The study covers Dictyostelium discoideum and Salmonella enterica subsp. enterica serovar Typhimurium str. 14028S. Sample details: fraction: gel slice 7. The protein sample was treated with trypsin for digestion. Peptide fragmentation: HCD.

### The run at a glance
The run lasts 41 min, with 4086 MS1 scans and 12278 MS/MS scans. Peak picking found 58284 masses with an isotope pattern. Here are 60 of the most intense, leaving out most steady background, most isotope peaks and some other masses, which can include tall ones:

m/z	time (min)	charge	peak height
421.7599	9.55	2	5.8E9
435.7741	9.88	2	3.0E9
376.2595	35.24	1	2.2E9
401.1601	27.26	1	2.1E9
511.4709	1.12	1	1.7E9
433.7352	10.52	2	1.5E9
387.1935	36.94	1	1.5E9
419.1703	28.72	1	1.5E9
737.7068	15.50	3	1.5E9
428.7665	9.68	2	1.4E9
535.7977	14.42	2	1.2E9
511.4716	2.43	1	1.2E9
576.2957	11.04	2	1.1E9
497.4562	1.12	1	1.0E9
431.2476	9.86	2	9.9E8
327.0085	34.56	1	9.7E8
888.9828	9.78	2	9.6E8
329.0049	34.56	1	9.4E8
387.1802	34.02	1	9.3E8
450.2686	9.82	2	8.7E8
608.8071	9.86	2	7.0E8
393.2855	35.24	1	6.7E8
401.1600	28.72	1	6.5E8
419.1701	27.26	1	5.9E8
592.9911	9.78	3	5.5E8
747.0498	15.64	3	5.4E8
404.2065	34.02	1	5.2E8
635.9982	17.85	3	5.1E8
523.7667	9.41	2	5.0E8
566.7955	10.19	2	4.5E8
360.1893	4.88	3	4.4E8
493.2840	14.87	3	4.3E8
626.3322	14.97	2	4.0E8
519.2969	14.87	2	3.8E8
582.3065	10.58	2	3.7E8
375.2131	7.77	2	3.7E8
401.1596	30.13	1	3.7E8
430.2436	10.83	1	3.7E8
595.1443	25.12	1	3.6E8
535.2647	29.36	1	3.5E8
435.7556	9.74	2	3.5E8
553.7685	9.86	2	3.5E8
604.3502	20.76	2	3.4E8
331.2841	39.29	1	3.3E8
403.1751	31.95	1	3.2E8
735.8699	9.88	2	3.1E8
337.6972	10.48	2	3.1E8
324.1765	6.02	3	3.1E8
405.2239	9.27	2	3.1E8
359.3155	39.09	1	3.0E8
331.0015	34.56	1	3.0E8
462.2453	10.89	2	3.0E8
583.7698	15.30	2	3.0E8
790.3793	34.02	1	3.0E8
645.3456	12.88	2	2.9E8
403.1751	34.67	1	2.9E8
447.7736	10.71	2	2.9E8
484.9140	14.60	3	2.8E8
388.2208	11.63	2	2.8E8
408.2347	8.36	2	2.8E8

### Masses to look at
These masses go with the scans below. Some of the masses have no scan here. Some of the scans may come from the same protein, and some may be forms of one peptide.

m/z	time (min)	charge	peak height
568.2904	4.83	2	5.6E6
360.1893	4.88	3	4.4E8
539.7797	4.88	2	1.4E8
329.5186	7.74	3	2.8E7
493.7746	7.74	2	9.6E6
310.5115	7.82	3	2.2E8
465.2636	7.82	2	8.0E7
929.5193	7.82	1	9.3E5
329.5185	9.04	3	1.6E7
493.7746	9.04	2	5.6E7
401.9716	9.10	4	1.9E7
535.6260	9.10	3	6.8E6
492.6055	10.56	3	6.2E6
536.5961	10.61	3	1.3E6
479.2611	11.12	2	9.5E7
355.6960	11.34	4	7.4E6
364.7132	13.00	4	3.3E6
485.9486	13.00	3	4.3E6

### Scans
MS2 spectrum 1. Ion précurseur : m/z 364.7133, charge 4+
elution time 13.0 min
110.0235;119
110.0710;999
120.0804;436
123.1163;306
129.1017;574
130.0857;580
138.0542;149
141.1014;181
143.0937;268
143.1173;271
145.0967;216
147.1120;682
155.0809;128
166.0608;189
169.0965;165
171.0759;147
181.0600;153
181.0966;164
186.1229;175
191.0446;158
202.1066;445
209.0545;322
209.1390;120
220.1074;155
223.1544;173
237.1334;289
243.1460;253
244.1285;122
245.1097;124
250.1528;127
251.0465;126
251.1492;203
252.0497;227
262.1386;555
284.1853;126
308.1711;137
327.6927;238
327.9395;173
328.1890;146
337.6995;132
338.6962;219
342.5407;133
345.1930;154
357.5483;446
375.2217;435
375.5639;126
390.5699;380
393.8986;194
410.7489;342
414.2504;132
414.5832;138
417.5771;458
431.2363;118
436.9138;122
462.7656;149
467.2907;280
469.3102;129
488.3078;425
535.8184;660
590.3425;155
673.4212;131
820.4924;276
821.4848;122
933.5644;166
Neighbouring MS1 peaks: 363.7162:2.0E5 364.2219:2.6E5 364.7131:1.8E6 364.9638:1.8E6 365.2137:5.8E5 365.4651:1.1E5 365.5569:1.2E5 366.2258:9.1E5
Shortlist:
* NTAVHLFK(cam)LLDK	90%
Protein: Large ribosomal subunit protein eL8 (rpl7a, Q54ZD1)
Labelled peaks:
110.0710: imm(H)
120.0804: imm(F)
129.1017: y_1-H2O
130.0857: y_1-NH3
147.1120: y_1
209.1390: int VH-CO
223.1544: int HL-CO
237.1334: int VH
244.1285: y_2-H2O
245.1097: y_2-NH3
251.1492: int HL
262.1386: y_2
308.1711: int AVH
357.5483: y_8+++
375.2217: y_3
390.5699: y_9+++
410.7489: y_6++
414.2504: y_10+++
414.5832: y_10+++ 13C
467.2907: y_7++
488.3078: y_4
535.8184: y_8++
673.4212: y_5
820.4924: y_6
933.5644: y_7

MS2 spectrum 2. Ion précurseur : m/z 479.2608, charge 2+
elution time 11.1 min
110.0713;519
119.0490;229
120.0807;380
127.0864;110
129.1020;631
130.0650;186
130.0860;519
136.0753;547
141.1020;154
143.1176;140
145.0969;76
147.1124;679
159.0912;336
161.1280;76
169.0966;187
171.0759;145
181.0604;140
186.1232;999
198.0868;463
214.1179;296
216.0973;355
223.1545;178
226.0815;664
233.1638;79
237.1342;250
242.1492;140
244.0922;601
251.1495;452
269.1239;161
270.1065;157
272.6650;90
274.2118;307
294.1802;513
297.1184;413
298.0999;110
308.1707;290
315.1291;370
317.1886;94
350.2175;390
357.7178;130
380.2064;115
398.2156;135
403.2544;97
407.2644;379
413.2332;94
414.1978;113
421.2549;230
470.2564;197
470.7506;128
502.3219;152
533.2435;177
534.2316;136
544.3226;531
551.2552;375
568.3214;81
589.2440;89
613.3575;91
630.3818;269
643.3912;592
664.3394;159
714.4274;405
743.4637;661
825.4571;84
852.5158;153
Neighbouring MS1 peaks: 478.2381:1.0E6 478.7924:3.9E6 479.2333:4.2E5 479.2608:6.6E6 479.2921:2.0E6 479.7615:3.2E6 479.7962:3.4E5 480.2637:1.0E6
Shortlist:
* (fo)-NTAVHLFK	80%
* NT(fo)AVHLFK	5%
Protein: Large ribosomal subunit protein eL8 (rpl7a, Q54ZD1)
Labelled peaks (top candidate):
110.0713: imm(H)
120.0807: imm(F)
129.1020: y_1-H2O
130.0860: y_1-NH3
147.1124: y_1
216.0973: a_2
223.1545: int HL-CO
226.0815: b_2-H2O
237.1342: int VH
244.0922: b_2
251.1495: int HL
272.6650: y_4++
294.1802: y_2
297.1184: b_3-H2O
298.0999: b_3-NH3
308.1707: int AVH
315.1291: b_3
350.2175: int VHL
357.7178: y_6++
398.2156: int HLF
407.2644: y_3
414.1978: b_4
421.2549: int AVHL
470.2564: precursor-H2O++
470.7506: precursor-NH3++
533.2435: b_5-H2O
534.2316: b_5-NH3
544.3226: y_4
551.2552: b_5
643.3912: y_5
664.3394: b_6
714.4274: y_6

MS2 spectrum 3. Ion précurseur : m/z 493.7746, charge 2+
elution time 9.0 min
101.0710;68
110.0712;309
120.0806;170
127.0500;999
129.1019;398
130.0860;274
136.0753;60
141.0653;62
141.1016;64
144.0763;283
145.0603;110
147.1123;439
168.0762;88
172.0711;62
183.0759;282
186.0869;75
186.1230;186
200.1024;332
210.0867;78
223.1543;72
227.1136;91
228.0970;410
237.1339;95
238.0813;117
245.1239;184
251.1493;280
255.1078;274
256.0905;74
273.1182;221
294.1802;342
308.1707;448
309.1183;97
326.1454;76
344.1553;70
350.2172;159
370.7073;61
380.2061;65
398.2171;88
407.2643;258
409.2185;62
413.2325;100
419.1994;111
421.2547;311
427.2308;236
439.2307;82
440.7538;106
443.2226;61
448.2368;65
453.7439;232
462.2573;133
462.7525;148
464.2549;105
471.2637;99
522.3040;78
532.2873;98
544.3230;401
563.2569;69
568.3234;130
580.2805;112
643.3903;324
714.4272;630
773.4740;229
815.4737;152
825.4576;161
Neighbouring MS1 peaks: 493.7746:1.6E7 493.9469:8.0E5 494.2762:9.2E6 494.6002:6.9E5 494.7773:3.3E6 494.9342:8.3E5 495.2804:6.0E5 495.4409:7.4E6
Shortlist:
* (cam)-NTAVHLFK	85%
Protein: Large ribosomal subunit protein eL8 (rpl7a, Q54ZD1)
Labelled peaks:
110.0712: imm(H)
120.0806: imm(F)
129.1019: y_1-H2O
130.0860: y_1-NH3
144.0763: a_1
147.1123: y_1
172.0711: b_1
245.1239: a_2
255.1078: b_2-H2O
256.0905: b_2-NH3
273.1182: b_2
294.1802: y_2
308.1707: int AVH
326.1454: b_3-H2O
344.1553: b_3
350.2172: int VHL
398.2171: int HLF
407.2643: y_3
409.2185: int TAVH
421.2547: int AVHL
443.2226: b_4
544.3230: y_4
563.2569: b_5-NH3
580.2805: b_5
643.3903: y_5
714.4272: y_6
815.4737: y_7

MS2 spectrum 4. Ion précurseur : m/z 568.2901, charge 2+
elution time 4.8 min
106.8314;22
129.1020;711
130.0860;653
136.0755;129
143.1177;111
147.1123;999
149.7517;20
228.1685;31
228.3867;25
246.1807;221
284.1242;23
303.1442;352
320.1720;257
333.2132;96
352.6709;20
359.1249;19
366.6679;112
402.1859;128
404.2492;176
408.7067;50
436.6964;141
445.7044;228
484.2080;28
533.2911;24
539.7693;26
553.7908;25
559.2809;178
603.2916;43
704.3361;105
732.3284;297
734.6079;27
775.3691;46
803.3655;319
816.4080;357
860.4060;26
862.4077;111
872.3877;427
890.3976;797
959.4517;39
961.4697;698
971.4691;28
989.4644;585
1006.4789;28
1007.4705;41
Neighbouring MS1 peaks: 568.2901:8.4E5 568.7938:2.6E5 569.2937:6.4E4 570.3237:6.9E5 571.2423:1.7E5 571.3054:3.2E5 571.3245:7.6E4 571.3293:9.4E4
Shortlist:
* YRPE(cam)EASVK	75%
Protein: Large ribosomal subunit protein eL8 (rpl7a, Q54ZD1), if the peptide is right
Labelled peaks:
129.1020: y_1-H2O
130.0860: y_1-NH3
136.0755: imm(Y)
147.1123: y_1
228.1685: y_2-H2O
246.1807: y_2
284.1242: int PE(cam)
303.1442: b_2-NH3
320.1720: b_2
333.2132: y_3
366.6679: b_5++
402.1859: b_6++
404.2492: y_4
408.7067: y_7++
436.6964: b_7-H2O++
445.7044: b_7++
533.2911: y_5
559.2809: precursor-H2O++
603.2916: b_4
704.3361: a_5
732.3284: b_5
775.3691: a_6
803.3655: b_6
816.4080: y_7
862.4077: a_7
872.3877: b_7-H2O
890.3976: b_7
961.4697: a_8
989.4644: b_8

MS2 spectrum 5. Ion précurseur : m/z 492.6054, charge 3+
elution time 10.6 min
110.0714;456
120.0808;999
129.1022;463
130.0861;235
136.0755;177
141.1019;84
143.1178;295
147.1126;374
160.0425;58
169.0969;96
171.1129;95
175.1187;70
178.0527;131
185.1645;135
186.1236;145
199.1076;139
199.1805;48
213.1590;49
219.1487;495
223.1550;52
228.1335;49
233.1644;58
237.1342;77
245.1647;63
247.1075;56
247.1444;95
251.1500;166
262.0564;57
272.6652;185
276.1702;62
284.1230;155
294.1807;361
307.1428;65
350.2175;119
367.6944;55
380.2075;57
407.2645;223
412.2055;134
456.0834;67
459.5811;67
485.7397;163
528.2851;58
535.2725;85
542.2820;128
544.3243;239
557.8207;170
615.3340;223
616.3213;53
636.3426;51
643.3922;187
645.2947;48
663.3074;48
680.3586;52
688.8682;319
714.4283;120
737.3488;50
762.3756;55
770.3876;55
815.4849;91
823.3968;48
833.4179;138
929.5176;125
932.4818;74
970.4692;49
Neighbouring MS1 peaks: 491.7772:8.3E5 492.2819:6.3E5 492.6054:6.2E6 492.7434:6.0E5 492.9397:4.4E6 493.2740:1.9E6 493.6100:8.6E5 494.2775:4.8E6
Compared with scan 3, the neutral mass is about 489.26 Da heavier. Recurring here: that scan's y_1, y_2, y_3, y_4, y_5 and y_6. Moved by the same mass: that scan's b_2 to 762.3756 (b_6 here), b_3 to 833.4179 (b_7 here), b_4 to 932.4818 (b_8 here).
Shortlist:
* VFDK(cam)NTAVHLFK	75%
* VFD(cam)KNTAVHLFK	15%
Protein: Large ribosomal subunit protein eL8 (rpl7a, Q54ZD1)
Labelled peaks (top candidate):
110.0714: imm(H)
120.0808: imm(F)
129.1022: y_1-H2O
130.0861: y_1-NH3
143.1178: int AV-CO
147.1126: y_1
171.1129: int AV
219.1487: a_2
223.1550: int HL-CO
237.1342: int VH
247.1444: b_2
251.1500: int HL
272.6652: y_4++
276.1702: y_2-H2O
294.1807: y_2
350.2175: int VHL
407.2645: y_3
459.5811: y_11+++
535.2725: b_9++
544.3243: y_4
557.8207: y_9++
615.3340: y_10++
643.3922: y_5
680.3586: y_11-NH3++
688.8682: y_11++
714.4283: y_6
762.3756: b_6
833.4179: b_7
929.5176: y_8
932.4818: b_8

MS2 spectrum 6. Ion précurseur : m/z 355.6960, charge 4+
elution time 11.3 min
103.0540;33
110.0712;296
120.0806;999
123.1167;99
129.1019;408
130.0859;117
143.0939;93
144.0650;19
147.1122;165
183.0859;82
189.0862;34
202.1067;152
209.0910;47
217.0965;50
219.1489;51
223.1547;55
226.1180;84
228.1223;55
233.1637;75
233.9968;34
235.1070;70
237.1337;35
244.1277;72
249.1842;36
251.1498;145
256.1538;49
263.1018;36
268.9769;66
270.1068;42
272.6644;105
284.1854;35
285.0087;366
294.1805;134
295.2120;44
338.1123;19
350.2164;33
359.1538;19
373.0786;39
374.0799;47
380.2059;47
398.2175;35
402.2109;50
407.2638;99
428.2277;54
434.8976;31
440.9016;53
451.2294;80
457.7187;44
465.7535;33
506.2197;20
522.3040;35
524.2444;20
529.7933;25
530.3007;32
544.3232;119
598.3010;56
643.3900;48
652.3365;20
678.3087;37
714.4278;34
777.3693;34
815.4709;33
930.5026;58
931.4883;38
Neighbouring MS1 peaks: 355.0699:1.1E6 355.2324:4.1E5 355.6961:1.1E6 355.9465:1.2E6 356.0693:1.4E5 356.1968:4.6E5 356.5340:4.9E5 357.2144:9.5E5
Against scan 3, the neutral mass is about 433.22 Da heavier. Recurring here: that scan's y_1, y_2, y_3, y_4, y_5, y_6 and y_7. Shifted by that mass: scan 3's b_3 to 777.3693 (b_7 here).
Shortlist:
* VFDKN(deam)TAVHLFK	98%
Protein: Large ribosomal subunit protein eL8 (rpl7a, Q54ZD1)
Labelled peaks:
110.0712: imm(H)
120.0806: imm(F)
129.1019: y_1-H2O
130.0859: y_1-NH3
147.1122: y_1
219.1489: a_2
223.1547: int HL-CO
235.1070: int FD-CO
237.1337: int VH
244.1277: int DK
251.1498: int HL
263.1018: int FD
272.6644: y_4++
294.1805: y_2
350.2164: int VHL
359.1538: int DKN(deam)
398.2175: int HLF
407.2638: y_3
440.9016: y_11+++
465.7535: y_8++
506.2197: int FDKN(deam)
544.3232: y_4
643.3900: y_5
652.3365: y_11-NH3++
714.4278: y_6
777.3693: b_7
815.4709: y_7
930.5026: y_8

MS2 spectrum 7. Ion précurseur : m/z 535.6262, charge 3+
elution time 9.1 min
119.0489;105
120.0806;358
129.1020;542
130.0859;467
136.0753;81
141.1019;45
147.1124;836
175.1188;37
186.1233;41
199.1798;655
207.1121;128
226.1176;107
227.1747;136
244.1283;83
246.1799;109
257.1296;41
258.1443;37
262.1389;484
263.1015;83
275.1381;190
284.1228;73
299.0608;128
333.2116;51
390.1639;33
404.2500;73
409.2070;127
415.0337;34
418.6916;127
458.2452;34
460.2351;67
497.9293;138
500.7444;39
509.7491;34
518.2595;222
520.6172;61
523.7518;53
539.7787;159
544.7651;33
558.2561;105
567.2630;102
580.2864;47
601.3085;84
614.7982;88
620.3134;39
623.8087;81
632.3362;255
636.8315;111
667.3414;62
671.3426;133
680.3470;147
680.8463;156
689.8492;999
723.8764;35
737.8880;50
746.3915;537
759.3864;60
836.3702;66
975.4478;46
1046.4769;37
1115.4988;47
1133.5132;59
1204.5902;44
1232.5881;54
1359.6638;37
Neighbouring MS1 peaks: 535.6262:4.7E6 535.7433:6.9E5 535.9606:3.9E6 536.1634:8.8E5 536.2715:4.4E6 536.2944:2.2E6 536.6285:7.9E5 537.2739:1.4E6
Shortlist:
* LLDK(cam)YRPEEASVK	85%
Protein: Large ribosomal subunit protein eL8 (rpl7a, Q54ZD1)
Labelled peaks:
129.1020: y_1-H2O
130.0859: y_1-NH3
136.0753: imm(Y)
147.1124: y_1
199.1798: a_2
227.1747: b_2
246.1799: y_2
258.1443: y_5-H2O++
333.2116: y_3
404.2500: y_4
458.2452: y_8++
460.2351: y_11+++
497.9293: y_12+++
539.7787: y_9++
601.3085: b_9++
620.3134: int DK(cam)YR
632.3362: y_10++
636.8315: b_10++
671.3426: b_11-H2O++
680.3470: b_11++
680.8463: y_11-H2O++
689.8492: y_11++
746.3915: y_12++
759.3864: y_7

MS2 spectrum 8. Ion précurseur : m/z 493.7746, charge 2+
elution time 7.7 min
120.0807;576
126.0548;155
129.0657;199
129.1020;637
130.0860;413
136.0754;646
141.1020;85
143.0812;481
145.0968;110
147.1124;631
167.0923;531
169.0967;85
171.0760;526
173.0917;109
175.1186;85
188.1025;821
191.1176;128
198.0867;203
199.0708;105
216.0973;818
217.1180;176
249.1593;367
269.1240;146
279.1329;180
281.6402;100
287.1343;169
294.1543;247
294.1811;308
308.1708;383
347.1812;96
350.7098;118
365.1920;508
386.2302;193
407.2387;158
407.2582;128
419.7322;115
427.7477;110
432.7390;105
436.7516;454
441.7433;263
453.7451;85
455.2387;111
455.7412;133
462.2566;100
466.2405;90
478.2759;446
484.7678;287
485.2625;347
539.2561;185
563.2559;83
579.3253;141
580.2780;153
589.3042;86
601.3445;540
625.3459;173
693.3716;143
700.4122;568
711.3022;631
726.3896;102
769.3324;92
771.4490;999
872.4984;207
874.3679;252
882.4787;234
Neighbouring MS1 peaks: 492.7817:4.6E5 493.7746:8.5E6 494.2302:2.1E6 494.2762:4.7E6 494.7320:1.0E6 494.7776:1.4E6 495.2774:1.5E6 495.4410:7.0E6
Same precursor as scan 3. A modification may sit on another residue here, which would move the fragments between the two sites. Recurring here: that scan's b_5, y_1 and y_2.
Shortlist:
* NTAVH(cam)LFK	90%
Protein: Large ribosomal subunit protein eL8 (rpl7a, Q54ZD1)
Labelled peaks:
120.0807: imm(F)
129.1020: y_1-H2O
130.0860: y_1-NH3
145.0968: int TA-CO
147.1124: y_1
173.0917: int TA
188.1025: a_2
198.0867: b_2-H2O
199.0708: b_2-NH3
216.0973: b_2
269.1240: b_3-H2O
281.6402: b_5-H2O++
287.1343: b_3
294.1543: int VH(cam)
294.1811: y_2
308.1708: int H(cam)L
350.7098: y_5++
365.1920: int AVH(cam)
386.2302: y_6++
407.2387: int VH(cam)L
427.7477: y_7-H2O++
436.7516: y_7++
455.2387: int H(cam)LF
466.2405: int TAVH(cam)
478.2759: int AVH(cam)L
484.7678: precursor-H2O++
485.2625: precursor-NH3++
563.2559: b_5-NH3
580.2780: b_5
601.3445: y_4
693.3716: b_6
700.4122: y_5
771.4490: y_6
872.4984: y_7

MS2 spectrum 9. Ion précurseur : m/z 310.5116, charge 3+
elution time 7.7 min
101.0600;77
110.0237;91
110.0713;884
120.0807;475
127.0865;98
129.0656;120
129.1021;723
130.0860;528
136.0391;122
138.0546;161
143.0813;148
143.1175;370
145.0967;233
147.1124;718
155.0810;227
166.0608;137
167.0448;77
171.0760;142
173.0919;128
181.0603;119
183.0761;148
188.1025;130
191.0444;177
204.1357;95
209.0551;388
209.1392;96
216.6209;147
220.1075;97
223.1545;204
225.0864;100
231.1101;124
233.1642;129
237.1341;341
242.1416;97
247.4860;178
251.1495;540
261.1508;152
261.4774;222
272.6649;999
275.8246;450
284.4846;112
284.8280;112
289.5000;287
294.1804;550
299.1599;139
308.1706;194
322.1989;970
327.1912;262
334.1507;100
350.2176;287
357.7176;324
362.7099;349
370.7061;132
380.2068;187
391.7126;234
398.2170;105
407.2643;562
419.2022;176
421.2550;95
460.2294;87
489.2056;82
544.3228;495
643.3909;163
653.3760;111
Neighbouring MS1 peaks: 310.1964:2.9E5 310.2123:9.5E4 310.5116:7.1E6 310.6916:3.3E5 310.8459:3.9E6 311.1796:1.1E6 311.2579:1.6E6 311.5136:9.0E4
Compared with scan 3, the neutral mass is about 57.02 Da lighter. Shared peaks include that scan's y_1, y_2, y_3, y_4 and y_5.
Shortlist:
* NTAVHLFK	99%
Protein: Large ribosomal subunit protein eL8 (rpl7a, Q54ZD1)
Labelled peaks:
110.0713: imm(H)
120.0807: imm(F)
129.1021: y_1-H2O
130.0860: y_1-NH3
145.0967: int TA-CO
147.1124: y_1
155.0810: int TA-H2O
173.0919: int TA
188.1025: a_2
204.1357: y_3++
209.1392: int VH-CO
223.1545: int HL-CO
237.1341: int VH
251.1495: int HL
272.6649: y_4++
294.1804: y_2
308.1706: int AVH
322.1989: y_5++
350.2176: int VHL
357.7176: y_6++
398.2170: int HLF
407.2643: y_3
421.2550: int AVHL
544.3228: y_4
643.3909: y_5

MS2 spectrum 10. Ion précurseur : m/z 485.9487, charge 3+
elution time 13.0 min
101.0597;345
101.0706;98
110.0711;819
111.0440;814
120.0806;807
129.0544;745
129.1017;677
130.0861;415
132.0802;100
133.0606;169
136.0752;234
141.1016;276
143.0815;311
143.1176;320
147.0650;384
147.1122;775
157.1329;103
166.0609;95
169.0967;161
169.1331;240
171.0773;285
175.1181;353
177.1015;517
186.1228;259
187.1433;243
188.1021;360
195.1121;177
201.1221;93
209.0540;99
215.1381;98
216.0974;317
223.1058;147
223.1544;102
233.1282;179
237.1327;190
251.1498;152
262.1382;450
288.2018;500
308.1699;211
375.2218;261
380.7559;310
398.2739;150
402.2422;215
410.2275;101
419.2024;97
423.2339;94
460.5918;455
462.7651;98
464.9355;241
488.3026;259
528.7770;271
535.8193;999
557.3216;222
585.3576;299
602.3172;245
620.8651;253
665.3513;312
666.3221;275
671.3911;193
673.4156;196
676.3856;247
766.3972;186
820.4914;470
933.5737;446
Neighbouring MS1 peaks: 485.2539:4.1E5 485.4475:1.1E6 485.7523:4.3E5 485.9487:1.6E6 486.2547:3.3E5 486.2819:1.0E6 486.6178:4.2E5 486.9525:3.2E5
Same neutral mass as scan 1, in a different charge state and at about the same time. The peaks in common include scan 1's y_1, y_2, y_3, y_4, y_5, y_6, y_7 and y_8++.
Shortlist:
* NTAVHLFK(cam)LLDK	90%
Protein: Large ribosomal subunit protein eL8 (rpl7a, Q54ZD1)
Labelled peaks:
110.0711: imm(H)
120.0806: imm(F)
129.1017: y_1-H2O
130.0861: y_1-NH3
147.1122: y_1
188.1021: a_2
216.0974: b_2
262.1382: y_2
308.1699: int AVH
375.2218: y_3
402.2422: y_6-NH3++
488.3026: y_4
535.8193: y_8++
585.3576: y_9++
620.8651: y_10++
671.3911: y_11++
673.4156: y_5
766.3972: b_7-NH3
820.4914: y_6
933.5737: y_7

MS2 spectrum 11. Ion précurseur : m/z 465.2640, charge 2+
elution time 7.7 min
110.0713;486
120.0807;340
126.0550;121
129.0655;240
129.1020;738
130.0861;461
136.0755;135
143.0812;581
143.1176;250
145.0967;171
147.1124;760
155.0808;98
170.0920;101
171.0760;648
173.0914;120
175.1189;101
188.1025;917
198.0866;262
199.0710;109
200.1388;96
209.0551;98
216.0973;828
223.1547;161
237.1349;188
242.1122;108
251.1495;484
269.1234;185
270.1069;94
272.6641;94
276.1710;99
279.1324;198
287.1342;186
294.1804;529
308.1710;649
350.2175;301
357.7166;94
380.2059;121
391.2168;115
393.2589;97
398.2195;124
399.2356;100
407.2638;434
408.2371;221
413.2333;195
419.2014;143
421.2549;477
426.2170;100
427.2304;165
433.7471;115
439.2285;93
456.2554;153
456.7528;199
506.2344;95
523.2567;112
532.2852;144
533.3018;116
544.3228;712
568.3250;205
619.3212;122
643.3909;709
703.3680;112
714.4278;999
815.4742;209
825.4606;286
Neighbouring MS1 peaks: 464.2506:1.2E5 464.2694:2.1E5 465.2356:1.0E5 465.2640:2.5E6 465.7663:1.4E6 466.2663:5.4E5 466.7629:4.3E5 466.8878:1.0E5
The same neutral mass as scan 9, in a different charge state and at about the same time. The peaks in common include scan 9's y_1, y_2, y_3, y_4, y_4++, y_5 and y_6++.
Shortlist:
* NTAVHLFK	99%
Protein: Large ribosomal subunit protein eL8 (rpl7a, Q54ZD1)
Labelled peaks:
110.0713: imm(H)
120.0807: imm(F)
129.1020: y_1-H2O
130.0861: y_1-NH3
145.0967: int TA-CO
147.1124: y_1
155.0808: int TA-H2O
173.0914: int TA
188.1025: a_2
198.0866: b_2-H2O
199.0710: b_2-NH3
216.0973: b_2
223.1547: int HL-CO
237.1349: int VH
251.1495: int HL
269.1234: b_3-H2O
270.1069: b_3-NH3
272.6641: y_4++
276.1710: y_2-H2O
287.1342: b_3
294.1804: y_2
308.1710: int AVH
350.2175: int VHL
357.7166: y_6++
398.2195: int HLF
399.2356: y_7-H2O++
407.2638: y_3
408.2371: y_7++
421.2549: int AVHL
456.2554: precursor-H2O++
456.7528: precursor-NH3++
506.2344: b_5-NH3
523.2567: b_5
544.3228: y_4
619.3212: b_6-NH3
643.3909: y_5
714.4278: y_6
815.4742: y_7

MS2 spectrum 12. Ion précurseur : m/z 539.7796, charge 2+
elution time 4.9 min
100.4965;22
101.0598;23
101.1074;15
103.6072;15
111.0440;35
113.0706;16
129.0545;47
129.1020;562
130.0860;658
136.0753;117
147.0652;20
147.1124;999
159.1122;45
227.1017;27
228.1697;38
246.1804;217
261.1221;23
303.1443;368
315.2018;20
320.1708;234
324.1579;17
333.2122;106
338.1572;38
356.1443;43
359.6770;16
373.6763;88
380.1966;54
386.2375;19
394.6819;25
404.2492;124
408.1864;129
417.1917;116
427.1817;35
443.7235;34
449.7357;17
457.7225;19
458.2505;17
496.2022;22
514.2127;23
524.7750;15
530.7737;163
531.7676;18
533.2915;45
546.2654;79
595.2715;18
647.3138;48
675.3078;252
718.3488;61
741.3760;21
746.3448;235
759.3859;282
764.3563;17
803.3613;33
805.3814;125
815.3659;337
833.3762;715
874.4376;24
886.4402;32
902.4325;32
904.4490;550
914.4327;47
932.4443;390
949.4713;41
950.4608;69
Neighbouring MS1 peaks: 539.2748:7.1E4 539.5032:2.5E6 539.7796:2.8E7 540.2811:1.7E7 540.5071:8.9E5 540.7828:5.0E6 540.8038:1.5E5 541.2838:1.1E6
Compared with scan 7, the neutral mass is about 526.31 Da lighter. The peaks in common include scan 7's y_1, y_2, y_3, y_4, y_7 and y_8++. Moved by the same mass, divided by the ion's charge: scan 7's b_9++ to 338.1572 (b_5++ here), b_10++ to 373.6763 (b_6++ here), b_11++ to 417.1917 (b_7++ here).
Shortlist:
* YRPEEASVK	99%
Protein: Large ribosomal subunit protein eL8 (rpl7a, Q54ZD1)
Labelled peaks:
101.1074: imm(K)
129.1020: y_1-H2O
130.0860: y_1-NH3
136.0753: imm(Y)
147.1124: y_1
227.1017: int PE
228.1697: y_2-H2O
246.1804: y_2
303.1443: b_2-NH3
315.2018: y_3-H2O
320.1708: b_2
333.2122: y_3
338.1572: b_5++
356.1443: int PEE
373.6763: b_6++
380.1966: y_7++
386.2375: y_4-H2O
404.2492: y_4
408.1864: b_7-H2O++
417.1917: b_7++
427.1817: int PEEA
449.7357: y_8-NH3++
457.7225: b_8-H2O++
458.2505: y_8++
514.2127: int PEEAS
530.7737: precursor-H2O++
533.2915: y_5
546.2654: b_4
647.3138: a_5
675.3078: b_5
718.3488: a_6
741.3760: y_7-H2O
746.3448: b_6
759.3859: y_7
805.3814: a_7
815.3659: b_7-H2O
833.3762: b_7
904.4490: a_8
914.4327: b_8-H2O
932.4443: b_8

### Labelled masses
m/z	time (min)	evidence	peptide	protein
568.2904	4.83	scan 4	YRPE(cam)EASVK (uncertain)	rpl7a, if the peptide is right
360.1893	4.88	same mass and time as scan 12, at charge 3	YRPEEASVK	rpl7a
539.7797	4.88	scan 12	YRPEEASVK	rpl7a
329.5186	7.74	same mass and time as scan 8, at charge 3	NTAVH(cam)LFK	rpl7a
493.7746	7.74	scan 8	NTAVH(cam)LFK	rpl7a
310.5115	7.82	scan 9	NTAVHLFK	rpl7a
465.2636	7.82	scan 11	NTAVHLFK	rpl7a
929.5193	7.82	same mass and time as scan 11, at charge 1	NTAVHLFK	rpl7a
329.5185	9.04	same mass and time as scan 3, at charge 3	(cam)-NTAVHLFK	rpl7a
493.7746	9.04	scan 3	(cam)-NTAVHLFK	rpl7a
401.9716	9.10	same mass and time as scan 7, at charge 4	LLDK(cam)YRPEEASVK	rpl7a
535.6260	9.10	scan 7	LLDK(cam)YRPEEASVK	rpl7a
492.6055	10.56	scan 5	VFDK(cam)NTAVHLFK (site uncertain)	rpl7a
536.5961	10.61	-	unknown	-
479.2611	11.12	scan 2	(fo)-NTAVHLFK (site uncertain)	rpl7a
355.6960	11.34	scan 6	VFDKN(deam)TAVHLFK	rpl7a
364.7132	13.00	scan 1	NTAVHLFK(cam)LLDK	rpl7a
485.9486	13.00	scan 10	NTAVHLFK(cam)LLDK	rpl7a

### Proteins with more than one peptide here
- Scans 1, 2, 3, 5, 6, 7, 8, 9, 10, 11 and 12: 5 peptides of Large ribosomal subunit protein eL8 (rpl7a, Q54ZD1). These scans cover residues 101-125 of its 285 residues. Scan 4 may belong here too.